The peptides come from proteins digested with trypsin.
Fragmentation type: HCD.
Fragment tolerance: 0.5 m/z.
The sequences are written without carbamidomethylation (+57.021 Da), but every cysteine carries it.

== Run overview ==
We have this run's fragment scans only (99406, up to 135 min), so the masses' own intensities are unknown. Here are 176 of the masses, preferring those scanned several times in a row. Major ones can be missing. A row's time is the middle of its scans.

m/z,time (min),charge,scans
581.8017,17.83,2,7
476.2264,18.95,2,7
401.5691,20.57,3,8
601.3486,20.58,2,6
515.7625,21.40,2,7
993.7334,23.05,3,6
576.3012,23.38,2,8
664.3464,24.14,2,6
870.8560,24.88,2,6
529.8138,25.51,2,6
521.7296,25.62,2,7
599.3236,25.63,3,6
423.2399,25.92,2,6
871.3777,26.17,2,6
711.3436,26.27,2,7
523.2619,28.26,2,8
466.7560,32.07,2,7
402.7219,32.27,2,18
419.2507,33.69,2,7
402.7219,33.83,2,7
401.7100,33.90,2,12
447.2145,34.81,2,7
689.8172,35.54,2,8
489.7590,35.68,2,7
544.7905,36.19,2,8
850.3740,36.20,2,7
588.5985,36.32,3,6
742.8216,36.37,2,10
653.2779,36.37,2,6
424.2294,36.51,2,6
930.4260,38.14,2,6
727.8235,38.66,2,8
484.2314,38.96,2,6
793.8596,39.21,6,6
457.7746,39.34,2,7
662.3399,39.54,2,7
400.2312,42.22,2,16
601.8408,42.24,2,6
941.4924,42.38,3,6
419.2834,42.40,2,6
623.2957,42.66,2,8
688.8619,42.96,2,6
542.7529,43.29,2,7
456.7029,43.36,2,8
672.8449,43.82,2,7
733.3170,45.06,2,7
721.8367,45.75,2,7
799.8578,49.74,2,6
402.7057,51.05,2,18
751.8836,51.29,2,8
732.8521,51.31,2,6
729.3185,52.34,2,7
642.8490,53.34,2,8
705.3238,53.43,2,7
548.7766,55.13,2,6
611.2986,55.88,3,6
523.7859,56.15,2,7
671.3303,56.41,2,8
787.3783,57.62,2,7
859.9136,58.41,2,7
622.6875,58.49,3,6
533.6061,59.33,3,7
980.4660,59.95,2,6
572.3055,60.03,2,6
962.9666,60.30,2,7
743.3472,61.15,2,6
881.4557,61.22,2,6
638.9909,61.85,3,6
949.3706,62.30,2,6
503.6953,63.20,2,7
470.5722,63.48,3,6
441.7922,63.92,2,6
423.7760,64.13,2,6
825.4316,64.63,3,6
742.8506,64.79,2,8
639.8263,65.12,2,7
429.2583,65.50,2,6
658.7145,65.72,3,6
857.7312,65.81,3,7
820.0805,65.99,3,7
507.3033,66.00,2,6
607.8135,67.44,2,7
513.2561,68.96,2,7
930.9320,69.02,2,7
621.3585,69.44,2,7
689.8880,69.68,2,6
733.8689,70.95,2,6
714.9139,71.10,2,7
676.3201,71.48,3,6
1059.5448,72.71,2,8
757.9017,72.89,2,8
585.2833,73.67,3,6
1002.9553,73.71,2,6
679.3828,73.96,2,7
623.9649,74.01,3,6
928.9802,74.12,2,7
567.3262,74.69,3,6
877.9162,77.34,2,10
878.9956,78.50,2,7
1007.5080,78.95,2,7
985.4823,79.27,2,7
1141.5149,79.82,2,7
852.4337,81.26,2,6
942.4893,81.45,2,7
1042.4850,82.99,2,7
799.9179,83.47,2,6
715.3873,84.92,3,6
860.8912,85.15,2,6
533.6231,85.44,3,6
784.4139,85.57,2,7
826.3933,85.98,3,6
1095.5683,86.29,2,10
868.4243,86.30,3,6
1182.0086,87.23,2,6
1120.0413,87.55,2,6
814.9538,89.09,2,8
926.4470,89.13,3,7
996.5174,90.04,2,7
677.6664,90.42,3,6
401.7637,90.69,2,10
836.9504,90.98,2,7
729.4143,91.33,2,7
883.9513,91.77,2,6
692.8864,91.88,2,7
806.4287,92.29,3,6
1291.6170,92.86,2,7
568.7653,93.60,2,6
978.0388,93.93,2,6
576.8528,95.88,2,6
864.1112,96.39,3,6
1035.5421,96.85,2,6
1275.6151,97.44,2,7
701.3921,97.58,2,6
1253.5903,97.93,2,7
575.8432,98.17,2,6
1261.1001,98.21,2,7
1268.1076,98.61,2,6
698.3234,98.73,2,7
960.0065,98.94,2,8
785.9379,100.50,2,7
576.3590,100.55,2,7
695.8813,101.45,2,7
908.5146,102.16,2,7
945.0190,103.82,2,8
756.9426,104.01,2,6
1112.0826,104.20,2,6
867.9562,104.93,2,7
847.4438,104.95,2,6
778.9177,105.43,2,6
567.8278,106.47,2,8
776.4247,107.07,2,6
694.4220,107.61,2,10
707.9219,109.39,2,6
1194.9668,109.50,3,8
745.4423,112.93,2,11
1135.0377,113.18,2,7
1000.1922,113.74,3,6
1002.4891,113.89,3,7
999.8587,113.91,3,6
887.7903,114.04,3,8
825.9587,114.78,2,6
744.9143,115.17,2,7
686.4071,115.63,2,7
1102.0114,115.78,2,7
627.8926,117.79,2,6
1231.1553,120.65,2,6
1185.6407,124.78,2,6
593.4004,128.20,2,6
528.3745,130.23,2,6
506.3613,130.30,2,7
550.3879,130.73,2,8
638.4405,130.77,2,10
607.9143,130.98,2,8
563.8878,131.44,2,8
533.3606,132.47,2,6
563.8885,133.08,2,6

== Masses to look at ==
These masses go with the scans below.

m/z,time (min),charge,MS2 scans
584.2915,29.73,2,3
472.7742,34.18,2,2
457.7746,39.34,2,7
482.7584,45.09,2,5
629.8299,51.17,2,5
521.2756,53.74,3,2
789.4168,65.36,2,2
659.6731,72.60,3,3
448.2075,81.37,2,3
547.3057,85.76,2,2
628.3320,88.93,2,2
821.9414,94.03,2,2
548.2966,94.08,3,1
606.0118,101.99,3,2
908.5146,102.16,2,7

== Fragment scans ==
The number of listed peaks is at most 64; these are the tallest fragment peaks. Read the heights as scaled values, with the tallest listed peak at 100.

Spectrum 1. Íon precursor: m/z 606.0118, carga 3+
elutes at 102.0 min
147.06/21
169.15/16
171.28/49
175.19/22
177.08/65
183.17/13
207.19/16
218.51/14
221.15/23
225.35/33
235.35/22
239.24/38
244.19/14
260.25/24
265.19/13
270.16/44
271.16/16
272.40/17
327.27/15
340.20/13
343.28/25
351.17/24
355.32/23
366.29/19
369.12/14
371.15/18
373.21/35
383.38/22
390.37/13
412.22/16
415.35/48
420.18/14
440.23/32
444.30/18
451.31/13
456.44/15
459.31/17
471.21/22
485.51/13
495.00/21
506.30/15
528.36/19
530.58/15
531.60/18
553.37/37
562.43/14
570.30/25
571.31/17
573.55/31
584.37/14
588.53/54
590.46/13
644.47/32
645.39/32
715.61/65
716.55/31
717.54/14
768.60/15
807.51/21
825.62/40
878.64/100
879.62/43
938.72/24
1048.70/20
Putative peptide: VAVIGSGPSGIYAAEALLK (99%)
Peak annotations:
147.06 y1
260.25 y2
373.21 y3
444.30 y4
573.55 y5
644.47 y6
715.61 y7
878.64 y8
1048.70 y10
645.39 y13++
171.28 b2
270.16 b3
383.38 b4
584.37 b7
768.60 b9
825.62 b10
938.72 b11
355.32 y3-H2O or a4
440.23 b5 or y8++
716.55 y7 isotope
879.62 y8 isotope

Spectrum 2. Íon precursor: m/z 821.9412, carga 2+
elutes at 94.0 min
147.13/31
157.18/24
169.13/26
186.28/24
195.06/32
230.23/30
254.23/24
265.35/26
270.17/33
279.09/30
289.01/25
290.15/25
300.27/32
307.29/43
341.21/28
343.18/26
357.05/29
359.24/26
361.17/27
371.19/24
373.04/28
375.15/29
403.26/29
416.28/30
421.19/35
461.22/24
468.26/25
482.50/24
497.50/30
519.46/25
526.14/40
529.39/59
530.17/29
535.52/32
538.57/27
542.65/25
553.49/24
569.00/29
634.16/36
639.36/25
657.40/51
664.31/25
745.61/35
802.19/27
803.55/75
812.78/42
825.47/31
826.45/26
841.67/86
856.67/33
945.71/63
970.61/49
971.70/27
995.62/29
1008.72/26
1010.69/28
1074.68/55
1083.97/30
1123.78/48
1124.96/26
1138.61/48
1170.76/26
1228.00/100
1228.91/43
Putative peptide: ADTQGSLEAIQGILAR (99%)
Peak annotations:
359.24 y3
529.39 y5
657.40 y6
841.67 y8
421.19 y8++
970.61 y9
1083.97 y10
542.65 y10++
1170.76 y11
1228.00 y12
416.28 b4
802.19 b8
157.18 y1-H2O
341.21 y3-H2O
639.36 y6-H2O
169.13 b2-H2O
270.17 b3-H2O
812.78 p-H2O++
971.70 y9 isotope
1228.91 y12 isotope

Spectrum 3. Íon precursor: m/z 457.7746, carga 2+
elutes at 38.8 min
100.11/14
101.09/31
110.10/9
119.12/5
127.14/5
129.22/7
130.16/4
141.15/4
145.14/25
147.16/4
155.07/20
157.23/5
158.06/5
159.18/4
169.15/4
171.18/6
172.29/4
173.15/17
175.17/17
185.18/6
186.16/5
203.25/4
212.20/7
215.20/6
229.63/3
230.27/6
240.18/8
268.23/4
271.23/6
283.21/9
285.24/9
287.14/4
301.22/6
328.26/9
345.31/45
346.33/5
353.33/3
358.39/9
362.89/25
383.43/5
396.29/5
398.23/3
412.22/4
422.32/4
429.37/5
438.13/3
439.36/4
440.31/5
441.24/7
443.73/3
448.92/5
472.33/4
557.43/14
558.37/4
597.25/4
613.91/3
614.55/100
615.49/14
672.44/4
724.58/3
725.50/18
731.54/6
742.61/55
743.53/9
Putative peptide: ATQGVIGIR (99%)
Peak annotations:
175.17 y1
345.31 y3
557.43 y5
614.55 y6
742.61 y7
173.15 b2
301.22 b3
358.39 b4
157.23 y1-H2O
271.23 y2-NH3
328.26 y3-NH3
725.50 y7-NH3
155.07 b2-H2O
283.21 b3-H2O
439.36 b5-H2O
440.31 b5-NH3
145.14 a2
558.37 y5 isotope
615.49 y6 isotope
743.53 y7 isotope

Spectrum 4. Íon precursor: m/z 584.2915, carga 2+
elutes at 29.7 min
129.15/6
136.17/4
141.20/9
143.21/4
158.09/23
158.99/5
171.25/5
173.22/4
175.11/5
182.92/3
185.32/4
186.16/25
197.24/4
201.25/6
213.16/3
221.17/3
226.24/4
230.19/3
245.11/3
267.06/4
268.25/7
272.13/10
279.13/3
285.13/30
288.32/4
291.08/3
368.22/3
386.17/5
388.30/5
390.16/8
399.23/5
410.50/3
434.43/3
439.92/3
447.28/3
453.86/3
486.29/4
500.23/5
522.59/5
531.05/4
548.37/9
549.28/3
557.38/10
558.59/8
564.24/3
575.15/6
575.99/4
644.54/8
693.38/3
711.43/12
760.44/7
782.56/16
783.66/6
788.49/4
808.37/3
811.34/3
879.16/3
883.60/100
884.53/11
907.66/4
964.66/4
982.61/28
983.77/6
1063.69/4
Putative peptide: NAVTAYNTTGR (99%)
Peak annotations:
175.11 y1
434.43 y4
548.37 y5
711.43 y6
782.56 y7
883.60 y8
982.61 y9
186.16 b2
285.13 b3
386.17 b4
693.38 y6-H2O
964.66 y9-H2O
268.25 b3-NH3
368.22 b4-H2O
158.09 a2 or y1-NH3
136.17 immonium Y
549.28 y5 isotope
783.66 y7 isotope
884.53 y8 isotope
983.77 y9 isotope

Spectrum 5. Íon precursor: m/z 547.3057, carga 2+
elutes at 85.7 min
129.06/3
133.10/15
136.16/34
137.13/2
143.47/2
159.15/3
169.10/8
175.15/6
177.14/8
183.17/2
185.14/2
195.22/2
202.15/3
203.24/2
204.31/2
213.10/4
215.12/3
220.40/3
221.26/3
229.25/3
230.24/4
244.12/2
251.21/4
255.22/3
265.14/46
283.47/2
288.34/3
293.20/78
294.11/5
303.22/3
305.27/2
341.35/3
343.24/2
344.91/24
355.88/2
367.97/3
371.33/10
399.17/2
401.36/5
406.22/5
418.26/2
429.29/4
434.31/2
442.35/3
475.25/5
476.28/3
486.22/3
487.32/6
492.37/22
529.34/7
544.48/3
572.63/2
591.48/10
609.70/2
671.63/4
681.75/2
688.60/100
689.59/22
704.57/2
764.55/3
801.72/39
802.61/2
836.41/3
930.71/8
Putative peptide: YELPVGFIR (99%)
Peak annotations:
175.15 y1
288.34 y2
492.37 y4
591.48 y5
688.60 y6
344.91 y6++
801.72 y7
930.71 y8
293.20 b2
406.22 b3
265.14 a2
689.59 y6 isotope
802.61 y7 isotope

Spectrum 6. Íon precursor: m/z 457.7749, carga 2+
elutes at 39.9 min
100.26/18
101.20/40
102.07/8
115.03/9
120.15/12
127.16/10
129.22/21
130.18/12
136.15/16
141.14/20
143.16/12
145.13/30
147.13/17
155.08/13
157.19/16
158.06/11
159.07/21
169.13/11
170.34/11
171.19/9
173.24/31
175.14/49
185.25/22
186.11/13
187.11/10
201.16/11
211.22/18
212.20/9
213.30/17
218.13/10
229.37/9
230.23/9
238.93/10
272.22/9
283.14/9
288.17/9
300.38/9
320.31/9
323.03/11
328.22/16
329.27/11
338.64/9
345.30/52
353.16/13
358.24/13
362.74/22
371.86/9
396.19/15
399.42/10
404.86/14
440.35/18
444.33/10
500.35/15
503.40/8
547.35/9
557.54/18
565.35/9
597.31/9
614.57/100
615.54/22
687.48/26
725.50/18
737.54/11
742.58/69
Same precursor as scan 3. Recurring here: that scan's b2, b4, y1, y3, y5, y6 and y7.
Putative peptide: ATQGVIGIR (99%)
Peak annotations:
175.14 y1
288.17 y2
345.30 y3
557.54 y5
614.57 y6
742.58 y7
371.86 y7++
173.24 b2
358.24 b4
157.19 y1-H2O
725.50 y7-NH3
440.35 b5-NH3
145.13 a2
615.54 y6 isotope

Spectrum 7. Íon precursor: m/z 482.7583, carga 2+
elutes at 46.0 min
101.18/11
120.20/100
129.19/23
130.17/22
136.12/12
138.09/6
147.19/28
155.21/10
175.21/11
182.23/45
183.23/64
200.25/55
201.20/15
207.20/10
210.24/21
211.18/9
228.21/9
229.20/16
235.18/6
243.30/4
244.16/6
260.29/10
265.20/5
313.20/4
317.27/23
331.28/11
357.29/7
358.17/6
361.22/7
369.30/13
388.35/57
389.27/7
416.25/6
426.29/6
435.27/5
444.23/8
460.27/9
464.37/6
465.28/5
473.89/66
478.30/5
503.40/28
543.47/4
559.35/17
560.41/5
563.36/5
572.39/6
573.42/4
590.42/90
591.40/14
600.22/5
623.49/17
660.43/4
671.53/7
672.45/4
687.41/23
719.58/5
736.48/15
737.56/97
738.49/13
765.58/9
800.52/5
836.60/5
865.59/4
Putative peptide: QVFSDAGLK (99%)
Peak annotations:
147.19 y1
260.29 y2
317.27 y3
388.35 y4
503.40 y5
590.42 y6
737.56 y7
369.30 y7++
836.60 y8
228.21 b2
129.19 y1-H2O
572.39 y6-H2O
210.24 b2-H2O
357.29 b3-H2O
444.23 b4-H2O
559.35 b5-H2O
687.41 b7-H2O
800.52 b8-H2O
101.18 a1
200.25 a2
473.89 p-H2O++
120.20 immonium F
389.27 y4 isotope
591.40 y6 isotope
738.49 y7 isotope

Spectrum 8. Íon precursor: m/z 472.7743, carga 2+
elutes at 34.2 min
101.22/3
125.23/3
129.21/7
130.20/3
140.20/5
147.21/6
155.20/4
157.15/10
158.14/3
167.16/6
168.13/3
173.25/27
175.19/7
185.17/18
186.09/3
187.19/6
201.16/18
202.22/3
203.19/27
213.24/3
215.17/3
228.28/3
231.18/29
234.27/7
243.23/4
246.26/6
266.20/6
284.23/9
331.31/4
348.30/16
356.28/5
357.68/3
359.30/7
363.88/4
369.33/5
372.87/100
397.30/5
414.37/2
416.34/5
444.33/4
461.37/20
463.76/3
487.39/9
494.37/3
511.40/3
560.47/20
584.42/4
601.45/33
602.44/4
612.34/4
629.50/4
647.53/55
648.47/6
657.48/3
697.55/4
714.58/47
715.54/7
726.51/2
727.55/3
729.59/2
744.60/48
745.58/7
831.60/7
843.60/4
Putative peptide: LSPSVINSK (99%)
Peak annotations:
147.21 y1
234.27 y2
348.30 y3
461.37 y4
231.18 y4++
560.47 y5
647.53 y6
744.60 y7
372.87 y7++
831.60 y8
201.16 b2
129.21 y1-H2O
331.31 y3-NH3
444.33 y4-NH3
629.50 y6-H2O
726.51 y7-H2O
727.55 y7-NH3
173.25 a2
648.47 y6 isotope
745.58 y7 isotope

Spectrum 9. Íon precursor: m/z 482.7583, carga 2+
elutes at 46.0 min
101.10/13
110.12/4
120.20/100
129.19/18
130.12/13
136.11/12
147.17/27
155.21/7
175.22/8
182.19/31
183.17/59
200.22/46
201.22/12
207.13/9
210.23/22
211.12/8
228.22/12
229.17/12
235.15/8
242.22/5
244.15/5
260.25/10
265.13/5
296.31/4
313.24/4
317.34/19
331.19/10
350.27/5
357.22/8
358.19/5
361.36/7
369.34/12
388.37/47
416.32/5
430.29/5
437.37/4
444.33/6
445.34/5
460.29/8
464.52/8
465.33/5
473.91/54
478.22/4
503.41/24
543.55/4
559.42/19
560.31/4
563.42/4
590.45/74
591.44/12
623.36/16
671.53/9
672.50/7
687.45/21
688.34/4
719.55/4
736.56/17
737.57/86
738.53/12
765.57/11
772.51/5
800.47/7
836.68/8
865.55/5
Same precursor as scan 7 and at about the same time. Recurring here: scan 7's y2, y3, y4, y5, y6, y7, y7++ and y8.
Putative peptide: QVFSDAGLK (99%)
Peak annotations:
147.17 y1
260.25 y2
317.34 y3
388.37 y4
503.41 y5
590.45 y6
737.57 y7
369.34 y7++
836.68 y8
228.22 b2
129.19 y1-H2O
242.22 y2-H2O
719.55 y7-H2O
210.23 b2-H2O
357.22 b3-H2O
444.33 b4-H2O
559.42 b5-H2O
687.45 b7-H2O
800.47 b8-H2O
101.10 a1
200.22 a2
473.91 p-H2O++
120.20 immonium F
591.44 y6 isotope
738.53 y7 isotope

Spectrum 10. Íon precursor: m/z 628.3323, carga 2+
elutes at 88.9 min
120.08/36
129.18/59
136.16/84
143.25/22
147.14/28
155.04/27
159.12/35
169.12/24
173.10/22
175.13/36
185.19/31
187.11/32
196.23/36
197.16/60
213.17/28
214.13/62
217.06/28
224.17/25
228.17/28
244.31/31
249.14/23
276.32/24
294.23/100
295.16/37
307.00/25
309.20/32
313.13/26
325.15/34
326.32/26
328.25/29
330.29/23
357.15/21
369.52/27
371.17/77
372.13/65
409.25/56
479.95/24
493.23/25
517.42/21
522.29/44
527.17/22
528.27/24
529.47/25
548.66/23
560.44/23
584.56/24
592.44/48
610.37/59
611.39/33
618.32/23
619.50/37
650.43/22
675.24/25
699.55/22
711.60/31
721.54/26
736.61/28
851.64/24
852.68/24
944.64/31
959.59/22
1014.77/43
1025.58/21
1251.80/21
Putative peptide: QIYDTLIDFK (99%)
Peak annotations:
147.14 y1
294.23 y2
409.25 y3
522.29 y4
736.61 y6
851.64 y7
1014.77 y8
129.18 y1-H2O
276.32 y2-H2O
618.32 y5-NH3
224.17 b2-H2O
214.13 a2
619.50 p-H2O++
120.08 immonium F
136.16 immonium Y

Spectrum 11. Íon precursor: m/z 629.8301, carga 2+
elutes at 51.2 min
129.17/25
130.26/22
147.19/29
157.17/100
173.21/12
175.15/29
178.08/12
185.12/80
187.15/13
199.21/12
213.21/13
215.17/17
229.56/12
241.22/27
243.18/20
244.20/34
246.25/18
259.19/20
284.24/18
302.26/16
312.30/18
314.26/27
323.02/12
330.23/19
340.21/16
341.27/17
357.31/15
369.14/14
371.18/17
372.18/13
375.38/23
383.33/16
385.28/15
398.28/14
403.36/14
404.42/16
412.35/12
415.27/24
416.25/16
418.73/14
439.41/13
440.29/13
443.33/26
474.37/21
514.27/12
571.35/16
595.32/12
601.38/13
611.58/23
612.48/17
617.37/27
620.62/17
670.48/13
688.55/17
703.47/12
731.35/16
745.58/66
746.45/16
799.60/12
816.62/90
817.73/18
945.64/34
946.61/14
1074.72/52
Putative peptide: not identified

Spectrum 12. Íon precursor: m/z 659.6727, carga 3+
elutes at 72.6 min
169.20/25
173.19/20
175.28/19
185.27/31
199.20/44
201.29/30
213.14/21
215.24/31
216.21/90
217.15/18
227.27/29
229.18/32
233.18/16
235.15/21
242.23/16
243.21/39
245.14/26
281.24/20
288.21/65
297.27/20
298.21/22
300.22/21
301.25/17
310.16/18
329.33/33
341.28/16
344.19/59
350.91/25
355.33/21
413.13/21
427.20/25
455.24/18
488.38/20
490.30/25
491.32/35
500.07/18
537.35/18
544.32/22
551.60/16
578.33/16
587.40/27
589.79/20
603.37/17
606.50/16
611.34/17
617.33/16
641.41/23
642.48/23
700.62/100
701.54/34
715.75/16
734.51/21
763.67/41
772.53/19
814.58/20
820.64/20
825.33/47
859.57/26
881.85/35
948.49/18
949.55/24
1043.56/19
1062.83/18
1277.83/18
Putative peptide: SQLSQFKDQTNPLSDLR (99%)
Peak annotations:
175.28 y1
288.21 y2
490.30 y4
603.37 y5
700.62 y6
350.91 y6++
814.58 y7
1043.56 y9
825.33 y14++
881.85 y15++
216.21 b2
329.33 b3
544.32 b5
1277.83 b11
199.20 b2-NH3
701.54 y6 isotope

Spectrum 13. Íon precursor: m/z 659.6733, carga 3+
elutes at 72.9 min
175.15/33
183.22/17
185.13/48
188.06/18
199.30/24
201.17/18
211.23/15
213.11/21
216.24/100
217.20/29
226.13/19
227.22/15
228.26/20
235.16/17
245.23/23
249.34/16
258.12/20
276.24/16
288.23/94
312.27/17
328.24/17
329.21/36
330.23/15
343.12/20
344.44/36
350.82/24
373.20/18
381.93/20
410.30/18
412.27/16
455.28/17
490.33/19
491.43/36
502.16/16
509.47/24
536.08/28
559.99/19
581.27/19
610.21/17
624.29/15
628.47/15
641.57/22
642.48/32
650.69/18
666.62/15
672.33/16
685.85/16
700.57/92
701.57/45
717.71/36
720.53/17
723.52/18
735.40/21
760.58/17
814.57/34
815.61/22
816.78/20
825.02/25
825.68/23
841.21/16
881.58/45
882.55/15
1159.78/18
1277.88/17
Same precursor as scan 12 and at about the same time. Recurring here: scan 12's y1, y2, y4, y6, y6++, y7, y14++ and y15++.
Putative peptide: SQLSQFKDQTNPLSDLR (99%)
Peak annotations:
175.15 y1
288.23 y2
490.33 y4
700.57 y6
350.82 y6++
814.57 y7
717.71 y12++
825.02 y14++
881.58 y15++
216.24 b2
329.21 b3
410.30 b7++
1277.88 b11
312.27 b3-NH3
735.40 b13-H2O++
188.06 a2
701.57 y6 isotope
815.61 y7 isotope

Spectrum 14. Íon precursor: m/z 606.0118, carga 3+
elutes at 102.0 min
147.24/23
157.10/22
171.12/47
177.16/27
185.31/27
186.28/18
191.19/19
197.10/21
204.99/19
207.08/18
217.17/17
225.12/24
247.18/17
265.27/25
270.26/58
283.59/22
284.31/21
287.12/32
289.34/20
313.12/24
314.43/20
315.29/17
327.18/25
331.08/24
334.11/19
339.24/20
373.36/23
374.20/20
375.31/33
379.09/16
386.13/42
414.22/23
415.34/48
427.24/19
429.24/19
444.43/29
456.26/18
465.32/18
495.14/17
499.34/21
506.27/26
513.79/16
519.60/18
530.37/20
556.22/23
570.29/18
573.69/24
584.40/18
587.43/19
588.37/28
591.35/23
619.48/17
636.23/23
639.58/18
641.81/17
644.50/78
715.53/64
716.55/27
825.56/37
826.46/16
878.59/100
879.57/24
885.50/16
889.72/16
The same precursor as scan 1 and at about the same time. Shared peaks include scan 1's b7, b10, y1, y3, y4, y6, y7 and y8.
Putative peptide: VAVIGSGPSGIYAAEALLK (99%)
Peak annotations:
147.24 y1
373.36 y3
444.43 y4
644.50 y6
715.53 y7
878.59 y8
171.12 b2
270.26 b3
584.40 b7
825.56 b10
716.55 y7 isotope
826.46 b10 isotope
879.57 y8 isotope

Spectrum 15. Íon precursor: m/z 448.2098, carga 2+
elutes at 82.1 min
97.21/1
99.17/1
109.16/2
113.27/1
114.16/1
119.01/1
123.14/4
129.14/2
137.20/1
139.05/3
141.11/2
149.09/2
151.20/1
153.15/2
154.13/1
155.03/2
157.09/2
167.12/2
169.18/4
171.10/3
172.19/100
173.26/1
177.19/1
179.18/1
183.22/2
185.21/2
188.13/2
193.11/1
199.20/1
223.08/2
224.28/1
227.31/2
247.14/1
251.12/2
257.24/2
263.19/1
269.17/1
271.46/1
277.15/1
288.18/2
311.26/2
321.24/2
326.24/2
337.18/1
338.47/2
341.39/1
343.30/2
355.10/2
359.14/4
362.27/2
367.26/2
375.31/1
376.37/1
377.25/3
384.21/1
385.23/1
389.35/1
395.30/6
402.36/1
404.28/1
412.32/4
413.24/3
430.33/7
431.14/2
Putative peptide: unidentified

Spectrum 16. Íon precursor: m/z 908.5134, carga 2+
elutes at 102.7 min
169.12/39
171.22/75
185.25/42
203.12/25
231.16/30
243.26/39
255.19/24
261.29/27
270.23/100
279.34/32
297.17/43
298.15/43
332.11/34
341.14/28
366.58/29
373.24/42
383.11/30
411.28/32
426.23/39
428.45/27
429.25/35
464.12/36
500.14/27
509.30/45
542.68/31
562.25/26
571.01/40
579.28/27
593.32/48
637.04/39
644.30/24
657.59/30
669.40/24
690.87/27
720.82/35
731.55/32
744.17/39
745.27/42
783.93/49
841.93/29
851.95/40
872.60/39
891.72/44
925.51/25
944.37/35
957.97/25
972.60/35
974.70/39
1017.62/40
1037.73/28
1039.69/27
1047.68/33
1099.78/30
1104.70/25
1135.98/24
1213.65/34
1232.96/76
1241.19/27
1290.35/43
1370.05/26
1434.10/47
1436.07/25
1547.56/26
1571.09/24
The same neutral mass as scan 1, in a different charge state. The peaks in common include that scan's b2, b3, b4, y3 and y6.
Putative peptide: VAVIGSGPSGIYAAEALLK (90%)
Peak annotations:
373.24 y3
644.30 y6
1135.98 y11
1232.96 y12
1434.10 y15
171.22 b2
270.23 b3
383.11 b4
509.30 b6-H2O

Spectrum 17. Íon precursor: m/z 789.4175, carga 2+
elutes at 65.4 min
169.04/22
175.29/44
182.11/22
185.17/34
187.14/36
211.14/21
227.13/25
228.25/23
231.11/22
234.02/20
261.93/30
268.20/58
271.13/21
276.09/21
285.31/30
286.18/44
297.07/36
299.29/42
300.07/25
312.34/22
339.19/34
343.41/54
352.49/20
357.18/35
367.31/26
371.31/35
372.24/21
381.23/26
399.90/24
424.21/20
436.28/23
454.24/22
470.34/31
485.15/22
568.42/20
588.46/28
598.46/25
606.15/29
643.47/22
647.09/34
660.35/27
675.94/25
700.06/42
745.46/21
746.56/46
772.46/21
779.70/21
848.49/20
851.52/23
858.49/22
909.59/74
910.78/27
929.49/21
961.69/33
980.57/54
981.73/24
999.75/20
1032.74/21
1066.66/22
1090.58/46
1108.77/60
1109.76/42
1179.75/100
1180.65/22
Putative peptide: ALTLAQAYGSEAVQR (99%)
Peak annotations:
175.29 y1
746.56 y7
909.59 y8
980.57 y9
1108.77 y10
1179.75 y11
647.09 y12++
185.17 b2
286.18 b3
470.34 b5
598.46 b6
285.31 y2-H2O
268.20 b3-H2O
381.23 b4-H2O
910.78 y8 isotope
981.73 y9 isotope
1109.76 y10 isotope
1180.65 y11 isotope

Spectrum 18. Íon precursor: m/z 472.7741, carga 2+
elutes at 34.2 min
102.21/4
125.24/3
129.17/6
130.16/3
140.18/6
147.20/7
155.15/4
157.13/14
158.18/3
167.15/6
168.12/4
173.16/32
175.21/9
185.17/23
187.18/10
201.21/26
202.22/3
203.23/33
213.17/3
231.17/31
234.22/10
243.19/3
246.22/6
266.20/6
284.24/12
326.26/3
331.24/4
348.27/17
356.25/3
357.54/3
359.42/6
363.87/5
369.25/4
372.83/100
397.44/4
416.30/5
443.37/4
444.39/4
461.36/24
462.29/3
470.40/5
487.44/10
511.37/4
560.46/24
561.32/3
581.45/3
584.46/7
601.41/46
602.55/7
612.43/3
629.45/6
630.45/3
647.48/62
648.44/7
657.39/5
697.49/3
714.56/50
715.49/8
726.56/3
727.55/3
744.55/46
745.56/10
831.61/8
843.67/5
Same precursor as scan 8 and at about the same time. Shared peaks include that scan's y3, y4, y4++, y5, y6, y7, y7++ and y8.
Putative peptide: LSPSVINSK (99%)
Peak annotations:
147.20 y1
234.22 y2
348.27 y3
461.36 y4
231.17 y4++
560.46 y5
647.48 y6
744.55 y7
372.83 y7++
831.61 y8
416.30 y8++
201.21 b2
129.17 y1-H2O
331.24 y3-NH3
443.37 y4-H2O
444.39 y4-NH3
629.45 y6-H2O
726.56 y7-H2O
173.16 a2
462.29 y4 isotope
561.32 y5 isotope
648.44 y6 isotope
745.56 y7 isotope

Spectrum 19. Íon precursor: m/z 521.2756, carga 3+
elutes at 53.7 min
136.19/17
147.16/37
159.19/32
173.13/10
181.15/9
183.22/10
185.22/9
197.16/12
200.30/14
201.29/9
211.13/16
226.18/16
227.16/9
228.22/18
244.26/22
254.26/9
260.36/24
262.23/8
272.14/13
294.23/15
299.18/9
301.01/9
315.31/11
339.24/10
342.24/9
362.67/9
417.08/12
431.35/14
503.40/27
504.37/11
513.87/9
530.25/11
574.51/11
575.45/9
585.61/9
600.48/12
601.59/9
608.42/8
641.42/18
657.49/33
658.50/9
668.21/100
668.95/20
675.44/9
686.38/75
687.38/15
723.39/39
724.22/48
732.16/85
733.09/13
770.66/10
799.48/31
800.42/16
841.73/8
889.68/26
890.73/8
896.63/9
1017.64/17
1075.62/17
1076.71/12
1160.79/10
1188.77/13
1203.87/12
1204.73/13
Putative peptide: VQGRPGEYTAGWIK (99%)
Peak annotations:
147.16 y1
260.36 y2
503.40 y4
574.51 y5
675.44 y6
668.21 y12++
732.16 y13++
228.22 b2
362.67 b7++
530.25 b10++
211.13 b2-NH3
200.30 a2
136.19 immonium Y
159.19 immonium W
504.37 y4 isotope

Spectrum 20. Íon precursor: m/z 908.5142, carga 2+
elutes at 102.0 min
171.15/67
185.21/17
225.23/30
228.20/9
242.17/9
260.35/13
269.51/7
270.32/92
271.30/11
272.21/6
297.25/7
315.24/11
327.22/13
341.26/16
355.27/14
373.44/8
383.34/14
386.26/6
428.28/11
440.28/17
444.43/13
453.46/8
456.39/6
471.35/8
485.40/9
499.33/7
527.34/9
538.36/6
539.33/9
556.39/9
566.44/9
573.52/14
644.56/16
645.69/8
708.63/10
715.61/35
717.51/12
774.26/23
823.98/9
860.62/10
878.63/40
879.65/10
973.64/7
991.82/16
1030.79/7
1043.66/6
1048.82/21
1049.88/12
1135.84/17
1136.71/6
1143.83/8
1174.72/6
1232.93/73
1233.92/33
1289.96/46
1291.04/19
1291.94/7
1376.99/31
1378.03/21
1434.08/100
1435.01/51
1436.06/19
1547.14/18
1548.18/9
The same neutral mass as scan 1, at another charge and at about the same time. The peaks in common include scan 1's y2, y3, y4, y5, y6, y7, y8 and y10.
Putative peptide: VAVIGSGPSGIYAAEALLK (99%)
Peak annotations:
260.35 y2
373.44 y3
444.43 y4
573.52 y5
644.56 y6
715.61 y7
878.63 y8
991.82 y9
1048.82 y10
1135.84 y11
1232.93 y12
1289.96 y13
1376.99 y14
1434.08 y15
717.51 y15++
1547.14 y16
774.26 y16++
171.15 b2
270.32 b3
383.34 b4
440.28 b5
527.34 b6
860.62 y8-H2O
973.64 y9-H2O
1030.79 y10-H2O
708.63 y15-H2O++
566.44 b7-H2O
499.33 a6
355.27 a4 or y3-H2O
556.39 a7 or y5-NH3
879.65 y8 isotope
1049.88 y10 isotope
1136.71 y11 isotope
1233.92 y12 isotope
1291.04 y13 isotope
1378.03 y14 isotope
1435.01 y15 isotope
1548.18 y16 isotope

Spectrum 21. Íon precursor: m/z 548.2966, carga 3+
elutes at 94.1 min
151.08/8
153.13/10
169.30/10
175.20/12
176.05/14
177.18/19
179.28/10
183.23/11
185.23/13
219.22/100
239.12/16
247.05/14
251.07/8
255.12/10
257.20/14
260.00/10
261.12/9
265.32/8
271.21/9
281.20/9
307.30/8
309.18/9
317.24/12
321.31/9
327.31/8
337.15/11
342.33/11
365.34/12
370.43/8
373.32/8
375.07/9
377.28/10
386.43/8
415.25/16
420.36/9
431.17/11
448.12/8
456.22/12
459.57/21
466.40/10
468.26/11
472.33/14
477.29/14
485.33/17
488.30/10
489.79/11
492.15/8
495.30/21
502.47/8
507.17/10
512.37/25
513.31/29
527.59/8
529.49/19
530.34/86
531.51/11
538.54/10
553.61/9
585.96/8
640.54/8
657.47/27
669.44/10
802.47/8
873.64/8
Same neutral mass as scan 2, in a different charge state and at about the same time. The peaks in common include that scan's b8, y5 and y6.
Putative peptide: ADTQGSLEAIQGILAR (99%)
Peak annotations:
175.20 y1
472.33 y4
529.49 y5
657.47 y6
585.96 y11++
802.47 b8
873.64 b9
640.54 y6-NH3
456.22 b5-NH3

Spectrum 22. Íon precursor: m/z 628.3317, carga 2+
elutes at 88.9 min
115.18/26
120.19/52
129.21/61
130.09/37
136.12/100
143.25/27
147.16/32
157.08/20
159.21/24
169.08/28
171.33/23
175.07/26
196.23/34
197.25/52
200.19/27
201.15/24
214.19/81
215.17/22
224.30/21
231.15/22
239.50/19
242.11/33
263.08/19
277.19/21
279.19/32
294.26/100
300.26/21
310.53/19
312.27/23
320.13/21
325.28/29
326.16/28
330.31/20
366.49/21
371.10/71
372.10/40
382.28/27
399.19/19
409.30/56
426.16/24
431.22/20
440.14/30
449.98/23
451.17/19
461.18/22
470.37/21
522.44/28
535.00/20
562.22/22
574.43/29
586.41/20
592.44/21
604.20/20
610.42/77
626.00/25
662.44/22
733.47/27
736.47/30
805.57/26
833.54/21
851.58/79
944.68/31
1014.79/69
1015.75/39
The same precursor as scan 10 and at about the same time. Recurring here: scan 10's y1, y2, y3, y4, y6, y7 and y8.
Putative peptide: QIYDTLIDFK (99%)
Peak annotations:
147.16 y1
294.26 y2
409.30 y3
522.44 y4
736.47 y6
851.58 y7
1014.79 y8
242.11 b2
129.21 y1-H2O
277.19 y2-NH3
833.54 y7-H2O
224.30 b2-H2O
214.19 a2
120.19 immonium F
136.12 immonium Y
1015.75 y8 isotope

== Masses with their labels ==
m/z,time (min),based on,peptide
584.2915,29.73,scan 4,NAVTAYNTTGR
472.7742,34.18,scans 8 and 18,LSPSVINSK
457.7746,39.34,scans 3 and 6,ATQGVIGIR
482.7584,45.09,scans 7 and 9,QVFSDAGLK
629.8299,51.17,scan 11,unknown
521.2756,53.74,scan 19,VQGRPGEYTAGWIK
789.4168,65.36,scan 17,ALTLAQAYGSEAVQR
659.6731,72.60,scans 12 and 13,SQLSQFKDQTNPLSDLR
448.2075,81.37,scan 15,unknown
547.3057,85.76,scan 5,YELPVGFIR
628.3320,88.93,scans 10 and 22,QIYDTLIDFK
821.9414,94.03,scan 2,ADTQGSLEAIQGILAR
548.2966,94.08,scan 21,ADTQGSLEAIQGILAR
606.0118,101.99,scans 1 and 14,VAVIGSGPSGIYAAEALLK
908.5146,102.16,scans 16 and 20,VAVIGSGPSGIYAAEALLK